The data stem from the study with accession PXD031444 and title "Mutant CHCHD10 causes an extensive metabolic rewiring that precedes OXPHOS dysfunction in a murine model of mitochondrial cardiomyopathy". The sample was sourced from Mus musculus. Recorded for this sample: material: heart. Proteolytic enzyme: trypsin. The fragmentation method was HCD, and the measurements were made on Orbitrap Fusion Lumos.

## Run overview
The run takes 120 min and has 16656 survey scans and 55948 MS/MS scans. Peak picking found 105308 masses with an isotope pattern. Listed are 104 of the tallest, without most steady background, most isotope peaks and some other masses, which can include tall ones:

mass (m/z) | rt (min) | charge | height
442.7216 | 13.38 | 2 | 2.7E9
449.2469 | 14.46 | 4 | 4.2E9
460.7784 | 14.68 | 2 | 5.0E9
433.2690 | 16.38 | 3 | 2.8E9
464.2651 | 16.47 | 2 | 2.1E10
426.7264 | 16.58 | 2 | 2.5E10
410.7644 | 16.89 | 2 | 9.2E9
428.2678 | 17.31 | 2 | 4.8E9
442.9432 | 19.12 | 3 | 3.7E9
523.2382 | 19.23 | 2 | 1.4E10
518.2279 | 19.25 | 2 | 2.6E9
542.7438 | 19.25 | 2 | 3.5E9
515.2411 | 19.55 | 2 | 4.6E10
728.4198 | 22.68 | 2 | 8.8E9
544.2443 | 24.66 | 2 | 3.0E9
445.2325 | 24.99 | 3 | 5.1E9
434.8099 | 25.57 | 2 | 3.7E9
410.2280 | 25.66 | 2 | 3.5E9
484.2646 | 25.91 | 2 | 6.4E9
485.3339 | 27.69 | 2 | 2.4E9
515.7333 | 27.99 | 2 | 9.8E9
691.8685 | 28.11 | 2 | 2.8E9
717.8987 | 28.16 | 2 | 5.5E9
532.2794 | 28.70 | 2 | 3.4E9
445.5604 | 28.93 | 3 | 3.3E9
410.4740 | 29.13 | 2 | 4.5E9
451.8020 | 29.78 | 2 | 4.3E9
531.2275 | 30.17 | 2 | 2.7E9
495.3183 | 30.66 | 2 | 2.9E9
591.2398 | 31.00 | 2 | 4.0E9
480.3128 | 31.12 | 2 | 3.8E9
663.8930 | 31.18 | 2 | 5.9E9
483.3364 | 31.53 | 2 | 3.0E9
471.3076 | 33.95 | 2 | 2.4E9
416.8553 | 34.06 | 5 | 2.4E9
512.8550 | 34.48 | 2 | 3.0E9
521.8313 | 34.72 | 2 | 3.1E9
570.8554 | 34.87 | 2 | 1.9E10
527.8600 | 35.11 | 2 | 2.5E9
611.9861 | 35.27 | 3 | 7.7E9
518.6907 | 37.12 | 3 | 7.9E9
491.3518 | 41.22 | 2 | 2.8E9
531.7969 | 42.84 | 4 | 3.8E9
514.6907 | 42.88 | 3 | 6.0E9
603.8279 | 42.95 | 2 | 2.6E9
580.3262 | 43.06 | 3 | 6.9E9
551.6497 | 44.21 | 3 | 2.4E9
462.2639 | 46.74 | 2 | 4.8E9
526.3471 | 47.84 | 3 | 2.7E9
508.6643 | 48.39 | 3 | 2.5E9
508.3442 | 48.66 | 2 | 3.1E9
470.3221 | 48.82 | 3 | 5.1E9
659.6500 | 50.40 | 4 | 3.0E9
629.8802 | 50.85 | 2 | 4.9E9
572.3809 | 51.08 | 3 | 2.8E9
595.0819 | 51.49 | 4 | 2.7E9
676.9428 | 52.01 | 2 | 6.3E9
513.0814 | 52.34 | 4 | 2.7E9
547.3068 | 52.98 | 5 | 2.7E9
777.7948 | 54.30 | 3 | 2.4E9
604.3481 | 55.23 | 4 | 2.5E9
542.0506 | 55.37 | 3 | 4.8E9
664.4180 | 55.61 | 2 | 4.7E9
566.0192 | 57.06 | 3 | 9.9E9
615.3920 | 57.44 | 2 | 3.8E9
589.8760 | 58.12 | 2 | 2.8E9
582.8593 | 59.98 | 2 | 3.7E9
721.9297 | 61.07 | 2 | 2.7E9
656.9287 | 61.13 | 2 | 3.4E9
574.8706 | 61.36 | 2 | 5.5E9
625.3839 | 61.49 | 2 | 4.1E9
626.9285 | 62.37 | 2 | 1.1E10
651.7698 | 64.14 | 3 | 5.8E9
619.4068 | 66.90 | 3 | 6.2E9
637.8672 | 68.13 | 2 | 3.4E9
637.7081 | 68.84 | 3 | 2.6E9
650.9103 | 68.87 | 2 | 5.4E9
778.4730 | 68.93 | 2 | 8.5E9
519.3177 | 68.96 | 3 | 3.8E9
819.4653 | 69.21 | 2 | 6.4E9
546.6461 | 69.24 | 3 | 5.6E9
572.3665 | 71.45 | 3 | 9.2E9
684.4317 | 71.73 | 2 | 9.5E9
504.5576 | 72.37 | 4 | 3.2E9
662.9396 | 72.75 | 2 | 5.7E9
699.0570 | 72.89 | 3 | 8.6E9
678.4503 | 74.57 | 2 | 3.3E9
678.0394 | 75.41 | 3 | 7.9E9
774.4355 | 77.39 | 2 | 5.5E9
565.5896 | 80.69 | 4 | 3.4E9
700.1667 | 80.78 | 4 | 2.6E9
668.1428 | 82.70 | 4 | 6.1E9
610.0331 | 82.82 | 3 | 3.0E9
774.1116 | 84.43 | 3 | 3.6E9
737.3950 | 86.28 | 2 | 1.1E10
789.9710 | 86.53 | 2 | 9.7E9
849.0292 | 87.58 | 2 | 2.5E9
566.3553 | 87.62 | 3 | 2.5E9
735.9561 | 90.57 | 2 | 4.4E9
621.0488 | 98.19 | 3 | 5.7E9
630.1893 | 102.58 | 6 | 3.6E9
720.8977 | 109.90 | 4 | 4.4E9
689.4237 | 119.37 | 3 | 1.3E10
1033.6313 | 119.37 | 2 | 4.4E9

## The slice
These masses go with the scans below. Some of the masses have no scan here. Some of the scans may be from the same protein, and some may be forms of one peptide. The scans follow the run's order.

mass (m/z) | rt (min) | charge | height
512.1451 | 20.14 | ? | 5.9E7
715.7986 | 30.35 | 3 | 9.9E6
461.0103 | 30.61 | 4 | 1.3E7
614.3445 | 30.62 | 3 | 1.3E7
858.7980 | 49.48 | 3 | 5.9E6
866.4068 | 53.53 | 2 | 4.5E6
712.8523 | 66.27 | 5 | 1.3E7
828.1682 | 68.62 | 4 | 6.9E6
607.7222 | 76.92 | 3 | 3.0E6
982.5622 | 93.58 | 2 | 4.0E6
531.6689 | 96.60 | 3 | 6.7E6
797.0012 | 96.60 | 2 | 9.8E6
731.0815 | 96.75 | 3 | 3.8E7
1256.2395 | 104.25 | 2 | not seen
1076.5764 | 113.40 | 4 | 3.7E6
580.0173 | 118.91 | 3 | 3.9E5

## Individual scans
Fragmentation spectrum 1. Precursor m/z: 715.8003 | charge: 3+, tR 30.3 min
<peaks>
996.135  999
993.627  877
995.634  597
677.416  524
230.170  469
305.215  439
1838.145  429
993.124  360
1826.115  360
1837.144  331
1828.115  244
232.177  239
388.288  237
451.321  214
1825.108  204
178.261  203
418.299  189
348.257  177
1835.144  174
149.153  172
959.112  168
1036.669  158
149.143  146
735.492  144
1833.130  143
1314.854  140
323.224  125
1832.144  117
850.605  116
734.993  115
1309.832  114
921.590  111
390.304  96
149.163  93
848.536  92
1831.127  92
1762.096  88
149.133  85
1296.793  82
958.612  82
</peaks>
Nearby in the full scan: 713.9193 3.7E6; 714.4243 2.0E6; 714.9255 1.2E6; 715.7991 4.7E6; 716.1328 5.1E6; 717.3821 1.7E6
Suggested sequence: [TMTpro]-LK[TMTpro]GEK[TMTpro]PEK[TMTpro]
Probability: 90%
Protein: Triadin (Trdn, E9Q9K5)
Ions assigned:
  305.215 tag ion
  390.304 a1
  418.299 b1
  451.321 y1
  677.416 y3
  734.993 b5++
  735.492 b5++ isotope
  850.605 b2
  1036.669 b4

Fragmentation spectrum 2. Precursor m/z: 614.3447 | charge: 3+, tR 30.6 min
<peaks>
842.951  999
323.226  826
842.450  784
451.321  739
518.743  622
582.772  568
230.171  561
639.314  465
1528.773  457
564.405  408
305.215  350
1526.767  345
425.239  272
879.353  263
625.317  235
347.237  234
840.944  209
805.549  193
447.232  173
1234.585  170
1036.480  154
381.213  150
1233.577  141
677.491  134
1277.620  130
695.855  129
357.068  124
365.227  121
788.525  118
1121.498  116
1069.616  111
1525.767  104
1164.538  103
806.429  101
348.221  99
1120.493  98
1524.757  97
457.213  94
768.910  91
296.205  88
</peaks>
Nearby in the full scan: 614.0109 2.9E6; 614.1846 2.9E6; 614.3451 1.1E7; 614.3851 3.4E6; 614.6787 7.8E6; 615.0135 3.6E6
Suggested sequence: [TMTpro]-M[Oxidation]DPVDGTQLLK[TMTpro]
Probability: 90%
Protein: Metabotropic glutamate receptor 4 (Grm4, Q68EF4)
Ions assigned:
  305.215 tag ion
  451.321 y1
  564.405 y2
  677.491 y3
  788.525 y4-NH3
  805.549 y4

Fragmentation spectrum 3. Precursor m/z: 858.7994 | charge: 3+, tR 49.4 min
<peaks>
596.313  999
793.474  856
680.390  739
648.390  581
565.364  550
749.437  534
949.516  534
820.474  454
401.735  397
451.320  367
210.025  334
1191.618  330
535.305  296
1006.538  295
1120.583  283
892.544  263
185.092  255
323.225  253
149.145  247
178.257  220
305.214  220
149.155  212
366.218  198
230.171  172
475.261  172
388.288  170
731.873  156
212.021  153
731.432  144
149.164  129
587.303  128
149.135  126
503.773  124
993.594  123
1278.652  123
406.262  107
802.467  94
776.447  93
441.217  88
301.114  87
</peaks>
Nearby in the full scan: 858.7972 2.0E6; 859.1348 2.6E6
Suggested sequence: [TMTpro]-TEITAEGNASTTTTVIDNK[TMTpro]
Probability: 99%
Protein: Triadin (Trdn, E9Q9K5)
Ions assigned:
  301.114 internal EGN
  305.214 tag ion
  406.262 b1
  451.320 y1
  535.305 b2
  565.364 y2
  648.390 b3
  680.390 y3
  731.432 b4-H2O
  749.437 b4
  776.447 y4-NH3
  793.474 y4
  802.467 b5-H2O
  820.474 b5
  892.544 y5
  949.516 b6
  993.594 y6
  1006.538 b7
  1120.583 b8
  1191.618 b9
  1278.652 b10

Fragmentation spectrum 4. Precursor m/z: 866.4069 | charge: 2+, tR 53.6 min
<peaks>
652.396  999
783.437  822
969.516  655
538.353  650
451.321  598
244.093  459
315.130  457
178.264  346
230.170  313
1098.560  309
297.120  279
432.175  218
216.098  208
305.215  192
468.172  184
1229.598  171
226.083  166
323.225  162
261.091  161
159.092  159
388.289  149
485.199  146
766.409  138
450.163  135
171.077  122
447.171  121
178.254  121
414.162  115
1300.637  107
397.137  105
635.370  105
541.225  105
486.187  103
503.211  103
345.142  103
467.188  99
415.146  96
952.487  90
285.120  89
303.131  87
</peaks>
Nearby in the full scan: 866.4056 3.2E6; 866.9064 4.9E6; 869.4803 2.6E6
Suggested sequence: STNEAMEWMNSK[TMTpro]
Probability: 99%
Protein: Heat shock 70 kDa protein 4 (Hspa4, Q61316)
Ions assigned:
  159.092 immonium W
  171.077 b2-H2O
  216.098 internal TN
  226.083 internal NE-H2O
  244.093 internal NE
  261.091 internal ME
  285.120 b3-H2O
  297.120 internal NEA-H2O
  303.131 b3
  305.215 tag ion
  315.130 internal NEA
  345.142 internal TNE
  414.162 b4-H2O
  415.146 b4-NH3
  432.175 b4
  447.171 internal MEW
  451.321 y1
  485.199 b5-H2O
  486.187 b5-NH3
  503.211 b5
  538.353 y2
  635.370 y3-NH3
  652.396 y3
  766.409 y4-NH3
  783.437 y4
  952.487 y5-NH3
  969.516 y5
  1098.560 y6
  1229.598 y7
  1300.637 y8

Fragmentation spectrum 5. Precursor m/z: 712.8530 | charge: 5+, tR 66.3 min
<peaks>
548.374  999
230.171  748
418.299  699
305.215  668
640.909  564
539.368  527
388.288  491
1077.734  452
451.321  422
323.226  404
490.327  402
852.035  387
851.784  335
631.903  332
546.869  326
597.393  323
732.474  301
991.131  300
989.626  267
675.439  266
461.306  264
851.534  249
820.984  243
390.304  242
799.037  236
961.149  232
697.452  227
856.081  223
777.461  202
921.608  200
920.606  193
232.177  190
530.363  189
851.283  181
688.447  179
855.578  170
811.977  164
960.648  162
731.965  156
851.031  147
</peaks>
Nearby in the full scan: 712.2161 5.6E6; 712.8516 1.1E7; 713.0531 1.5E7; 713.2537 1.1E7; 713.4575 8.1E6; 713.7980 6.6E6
Suggested sequence: [TMTpro]-IK[TMTpro]ELTSIC[Carbamidomethyl]SPIISK[TMTpro]PK[TMTpro]PK[TMTpro]
Probability: 99%
Protein: Heat shock 70 kDa protein 4 (Hspa4, Q61316)
Ions assigned:
  305.215 tag ion
  390.304 a1
  418.299 b1
  451.321 y1
  490.327 b3++
  530.363 y2-H2O
  539.368 y4++
  546.869 b4++
  548.374 y2
  597.393 b5++
  631.903 b6-H2O++
  640.909 b6++
  675.439 internal K[TMTpro]EL
  688.447 b7-H2O++
  697.452 b7++
  777.461 b8++
  799.037 y6++
  811.977 b9-H2O++
  820.984 b9++
  855.578 y7++
  856.081 y7++ isotope
  960.648 y9++
  961.149 y9++ isotope
  1077.734 y4

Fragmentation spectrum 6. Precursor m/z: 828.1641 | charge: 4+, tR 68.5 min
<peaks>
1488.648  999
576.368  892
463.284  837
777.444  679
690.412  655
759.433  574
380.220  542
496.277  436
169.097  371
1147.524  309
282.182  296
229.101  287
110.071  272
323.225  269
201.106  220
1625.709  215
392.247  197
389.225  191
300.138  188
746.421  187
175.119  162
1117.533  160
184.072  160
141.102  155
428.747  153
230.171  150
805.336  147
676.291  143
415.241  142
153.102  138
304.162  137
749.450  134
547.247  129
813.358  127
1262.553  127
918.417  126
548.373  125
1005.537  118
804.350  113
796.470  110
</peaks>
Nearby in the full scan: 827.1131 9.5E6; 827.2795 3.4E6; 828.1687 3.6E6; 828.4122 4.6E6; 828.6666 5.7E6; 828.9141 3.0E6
Suggested sequence: [TMTpro]-SAINSPMAPALVDIHPEDTQLEENEER
Probability: 99%
Protein: Beta-parvin (Parvb, Q9ES46)
Ions assigned:
  110.071 immonium H
  141.102 internal AP-CO
  169.097 internal AP
  175.119 y1
  201.106 internal PM-CO
  229.101 internal PM
  282.182 internal PAL
  300.138 internal PMA
  304.162 y2
  392.247 b1
  463.284 b2
  496.277 internal PALVD
  547.247 y4
  548.373 a3
  576.368 b3
  676.291 y5
  690.412 b4
  749.450 a5
  759.433 b5-H2O
  777.444 b5
  804.350 y13-H2O++
  805.336 y6
  813.358 y13++
  918.417 y7
  1005.537 b7
  1117.533 y19++
  1147.524 y9
  1262.553 y10
  1488.648 y12
  1625.709 y13

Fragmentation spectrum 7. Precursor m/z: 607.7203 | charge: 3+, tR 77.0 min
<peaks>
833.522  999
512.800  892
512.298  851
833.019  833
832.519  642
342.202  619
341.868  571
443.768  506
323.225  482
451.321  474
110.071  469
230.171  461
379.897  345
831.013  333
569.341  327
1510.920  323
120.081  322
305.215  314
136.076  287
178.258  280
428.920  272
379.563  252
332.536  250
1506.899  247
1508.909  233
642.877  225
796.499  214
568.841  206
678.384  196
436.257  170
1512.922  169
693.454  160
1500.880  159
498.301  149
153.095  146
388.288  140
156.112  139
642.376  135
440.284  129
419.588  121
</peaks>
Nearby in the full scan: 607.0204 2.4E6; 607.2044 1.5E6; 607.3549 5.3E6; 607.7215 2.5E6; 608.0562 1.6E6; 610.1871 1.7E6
Suggested sequence: [TMTpro]-MLELFK[TMTpro]K[TMTpro]
Probability: 90%
Protein: Small ribosomal subunit protein mS39 (Ptcd3, Q14C51)
Ions assigned:
  120.081 immonium F
  305.215 tag ion
  436.257 b1
  451.321 y1
  678.384 b3
  693.454 y6++

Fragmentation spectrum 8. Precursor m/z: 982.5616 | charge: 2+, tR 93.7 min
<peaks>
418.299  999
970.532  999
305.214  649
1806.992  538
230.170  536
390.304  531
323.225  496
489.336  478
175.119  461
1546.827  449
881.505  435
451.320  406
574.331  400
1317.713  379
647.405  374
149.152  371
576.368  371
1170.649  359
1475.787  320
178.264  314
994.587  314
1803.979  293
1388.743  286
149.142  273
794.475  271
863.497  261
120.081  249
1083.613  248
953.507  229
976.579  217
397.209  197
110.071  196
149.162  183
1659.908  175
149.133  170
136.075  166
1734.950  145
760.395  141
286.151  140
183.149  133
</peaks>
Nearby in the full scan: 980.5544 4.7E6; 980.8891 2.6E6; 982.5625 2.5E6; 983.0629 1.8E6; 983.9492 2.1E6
Suggested sequence: [TMTpro]-LASAFSLPIGESLAQR
Probability: 99%
Protein: Small ribosomal subunit protein mS39 (Ptcd3, Q14C51)
Ions assigned:
  120.081 immonium F
  175.119 y1
  286.151 y2-NH3
  305.214 tag ion
  390.304 a1
  397.209 internal PIGE
  418.299 b1
  489.336 b2
  574.331 y5
  576.368 b3
  647.405 b4
  760.395 y7
  794.475 b5
  863.497 b6-H2O
  881.505 b6
  953.507 y9-NH3
  970.532 y9
  976.579 b7-H2O
  994.587 b7
  1083.613 y10
  1170.649 y11
  1317.713 y12
  1388.743 y13
  1475.787 y14
  1546.827 y15

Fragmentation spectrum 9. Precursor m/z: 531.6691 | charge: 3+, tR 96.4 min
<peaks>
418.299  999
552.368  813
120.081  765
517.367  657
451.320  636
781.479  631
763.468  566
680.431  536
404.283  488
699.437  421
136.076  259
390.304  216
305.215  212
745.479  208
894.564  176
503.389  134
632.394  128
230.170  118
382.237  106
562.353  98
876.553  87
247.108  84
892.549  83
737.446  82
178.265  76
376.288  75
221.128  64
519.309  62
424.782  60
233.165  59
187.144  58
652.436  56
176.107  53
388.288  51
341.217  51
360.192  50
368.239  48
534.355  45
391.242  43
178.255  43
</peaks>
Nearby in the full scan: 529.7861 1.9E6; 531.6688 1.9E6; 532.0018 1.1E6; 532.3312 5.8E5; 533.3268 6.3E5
Suggested sequence: [TMTpro]-VLYTLFTK[TMTpro]
Probability: 99%
Protein: Beta-parvin (Parvb, Q9ES46)
Ions assigned:
  120.081 immonium F
  136.076 immonium Y
  305.215 tag ion
  341.217 y3-H2O++
  376.288 a1
  404.283 b1
  451.320 y1
  517.367 b2
  534.355 y2-H2O
  552.368 y2
  652.436 a3
  680.431 b3
  699.437 y3
  763.468 b4-H2O
  781.479 b4
  876.553 b5-H2O
  894.564 b5

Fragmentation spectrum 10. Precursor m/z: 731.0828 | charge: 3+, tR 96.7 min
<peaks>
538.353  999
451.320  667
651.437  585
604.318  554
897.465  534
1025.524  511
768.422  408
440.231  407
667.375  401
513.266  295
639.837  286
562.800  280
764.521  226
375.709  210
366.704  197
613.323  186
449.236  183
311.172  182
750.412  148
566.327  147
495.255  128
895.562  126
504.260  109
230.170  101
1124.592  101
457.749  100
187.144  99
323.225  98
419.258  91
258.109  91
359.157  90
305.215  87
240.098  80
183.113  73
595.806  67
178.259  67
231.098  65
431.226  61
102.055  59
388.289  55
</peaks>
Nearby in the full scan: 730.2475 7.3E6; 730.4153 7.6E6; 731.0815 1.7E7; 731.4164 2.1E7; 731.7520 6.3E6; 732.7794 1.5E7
Suggested sequence: [TMTpro]-NFTTEQVTAMLLSK[TMTpro]
Probability: 99%
Protein: Heat shock 70 kDa protein 4 (Hspa4, Q61316)
Ions assigned:
  102.055 immonium E
  231.098 internal TE
  240.098 internal EQ-H2O
  258.109 internal EQ
  305.215 tag ion
  359.157 internal TEQ
  419.258 b1
  451.320 y1
  538.353 y2
  566.327 b2
  651.437 y3
  667.375 b3
  750.412 b4-H2O
  764.521 y4
  768.422 b4
  895.562 y5
  897.465 b5
  1025.524 b6
  1124.592 b7

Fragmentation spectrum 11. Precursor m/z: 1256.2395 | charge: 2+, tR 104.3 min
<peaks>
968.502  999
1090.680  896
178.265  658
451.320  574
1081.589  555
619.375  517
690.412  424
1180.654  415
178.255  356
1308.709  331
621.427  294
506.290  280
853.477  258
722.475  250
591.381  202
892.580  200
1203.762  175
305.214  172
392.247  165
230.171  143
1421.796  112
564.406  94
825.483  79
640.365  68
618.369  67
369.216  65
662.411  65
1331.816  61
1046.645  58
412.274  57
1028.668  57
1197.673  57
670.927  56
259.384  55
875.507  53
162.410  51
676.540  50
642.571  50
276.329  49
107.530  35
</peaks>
Suggested sequence: [TMTpro]-SNLAYDIVQLPTGLTGIK[TMTpro]
Probability: 99%
Protein: Heat shock 70 kDa protein 4 (Hspa4, Q61316)
Ions assigned:
  305.214 tag ion
  369.216 internal LPTG
  392.247 b1
  451.320 y1
  506.290 b2
  564.406 y2
  591.381 a3
  619.375 b3
  621.427 y3
  690.412 b4
  722.475 y4
  825.483 a5
  853.477 b5
  892.580 y6
  968.502 b6
  1081.589 b7
  1090.680 y8
  1180.654 b8
  1203.762 y9
  1308.709 b9
  1331.816 y10
  1421.796 b10

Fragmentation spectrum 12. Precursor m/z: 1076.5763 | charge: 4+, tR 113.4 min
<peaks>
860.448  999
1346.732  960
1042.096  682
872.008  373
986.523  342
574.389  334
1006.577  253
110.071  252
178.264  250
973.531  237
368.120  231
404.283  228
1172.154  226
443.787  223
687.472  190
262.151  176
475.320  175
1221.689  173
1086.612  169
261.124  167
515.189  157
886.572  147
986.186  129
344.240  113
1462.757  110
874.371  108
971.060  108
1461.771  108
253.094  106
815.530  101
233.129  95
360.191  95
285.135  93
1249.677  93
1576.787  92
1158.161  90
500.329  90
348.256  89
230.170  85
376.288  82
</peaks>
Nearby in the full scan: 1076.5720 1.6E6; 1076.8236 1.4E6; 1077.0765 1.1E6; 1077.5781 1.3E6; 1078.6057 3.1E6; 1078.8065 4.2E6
Suggested sequence: [TMTpro]-VAVLQALASTVNRDPTAAPYVFHDDPYLIPTSALESR isolated at M+1
Probability: 99%
Protein: Small ribosomal subunit protein mS39 (Ptcd3, Q14C51)
Ions assigned:
  110.071 immonium H
  233.129 internal PY-CO
  253.094 internal HD
  261.124 internal PY
  262.151 y2
  285.135 internal FH
  360.191 internal PYV
  368.120 internal HDD
  376.288 a1
  404.283 b1
  475.320 b2
  515.189 internal FHDD
  574.389 b3
  687.472 b4
  815.530 b5
  860.448 y8
  872.008 b14++
  886.572 b6
  971.060 b16++
  973.531 y9
  986.186 b25+++
  986.523 b25+++ isotope
  1006.577 b17++
  1042.096 b18++
  1086.612 y10
  1172.154 b20++
  1221.689 b21++
  1249.677 y11
  1346.732 y12
  1461.771 y13
  1576.787 y14

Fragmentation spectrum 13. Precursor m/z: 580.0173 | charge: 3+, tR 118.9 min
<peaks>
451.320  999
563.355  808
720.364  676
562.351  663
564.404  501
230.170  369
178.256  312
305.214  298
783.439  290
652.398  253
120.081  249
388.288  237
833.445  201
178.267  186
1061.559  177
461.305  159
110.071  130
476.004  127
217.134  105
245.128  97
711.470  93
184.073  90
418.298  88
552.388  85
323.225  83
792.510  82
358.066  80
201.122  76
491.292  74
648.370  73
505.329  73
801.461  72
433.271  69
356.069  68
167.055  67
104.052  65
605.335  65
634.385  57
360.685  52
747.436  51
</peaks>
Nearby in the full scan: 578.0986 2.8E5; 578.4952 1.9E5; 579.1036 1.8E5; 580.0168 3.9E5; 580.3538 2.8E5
Suggested sequence: [TMTpro]-WNDILDLLK[TMTpro]
Probability: 99%
Protein: Small ribosomal subunit protein mS39 (Ptcd3, Q14C51)
Ions assigned:
  305.214 tag ion
  451.320 y1
  491.292 b1
  564.404 y2
  605.335 b2
  720.364 b3
  792.510 y4
  833.445 b4
  1061.559 b6

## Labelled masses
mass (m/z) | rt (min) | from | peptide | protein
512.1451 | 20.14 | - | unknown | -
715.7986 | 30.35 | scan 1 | [TMTpro]-LK[TMTpro]GEK[TMTpro]PEK[TMTpro] | Trdn
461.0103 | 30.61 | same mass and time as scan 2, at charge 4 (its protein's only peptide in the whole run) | [TMTpro]-M[Oxidation]DPVDGTQLLK[TMTpro] | Grm4 (rests on one peptide)
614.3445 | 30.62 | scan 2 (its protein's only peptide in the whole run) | [TMTpro]-M[Oxidation]DPVDGTQLLK[TMTpro] | Grm4 (rests on one peptide)
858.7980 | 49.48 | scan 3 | [TMTpro]-TEITAEGNASTTTTVIDNK[TMTpro] | Trdn
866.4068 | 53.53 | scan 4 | STNEAMEWMNSK[TMTpro] | Hspa4
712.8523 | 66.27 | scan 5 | [TMTpro]-IK[TMTpro]ELTSIC[Carbamidomethyl]SPIISK[TMTpro]PK[TMTpro]PK[TMTpro] | Hspa4
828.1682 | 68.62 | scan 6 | [TMTpro]-SAINSPMAPALVDIHPEDTQLEENEER | Parvb
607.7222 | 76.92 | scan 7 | [TMTpro]-MLELFK[TMTpro]K[TMTpro] | Ptcd3
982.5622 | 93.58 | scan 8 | [TMTpro]-LASAFSLPIGESLAQR | Ptcd3
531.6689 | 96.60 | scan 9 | [TMTpro]-VLYTLFTK[TMTpro] | Parvb
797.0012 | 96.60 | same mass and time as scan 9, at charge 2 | [TMTpro]-VLYTLFTK[TMTpro] | Parvb
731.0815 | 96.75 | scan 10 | [TMTpro]-NFTTEQVTAMLLSK[TMTpro] | Hspa4
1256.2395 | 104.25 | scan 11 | [TMTpro]-SNLAYDIVQLPTGLTGIK[TMTpro] | Hspa4
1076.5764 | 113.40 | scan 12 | [TMTpro]-VAVLQALASTVNRDPTAAPYVFHDDPYLIPTSALESR isolated at M+1 | Ptcd3
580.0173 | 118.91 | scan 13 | [TMTpro]-WNDILDLLK[TMTpro] | Ptcd3

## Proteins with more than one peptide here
- Scans 1 and 3: 2 peptides of Triadin (Trdn, E9Q9K5). These scans cover residues 2-20 and 175-182 of its 693 residues.
- Scans 4, 5, 10 and 11: 4 peptides of Heat shock 70 kDa protein 4 (Hspa4, Q61316). These scans cover residues 85-102, 111-124, 738-749 and 773-790 of its 841 residues.
- Scans 6 and 9: 2 peptides of Beta-parvin (Parvb, Q9ES46). These scans cover residues 48-74 and 353-360 of its 365 residues.
- Scans 7, 8, 12 and 13: 4 peptides of Small ribosomal subunit protein mS39 (Ptcd3, Q14C51). These scans cover residues 69-105, 312-320, 595-601 and 633-648 of its 685 residues.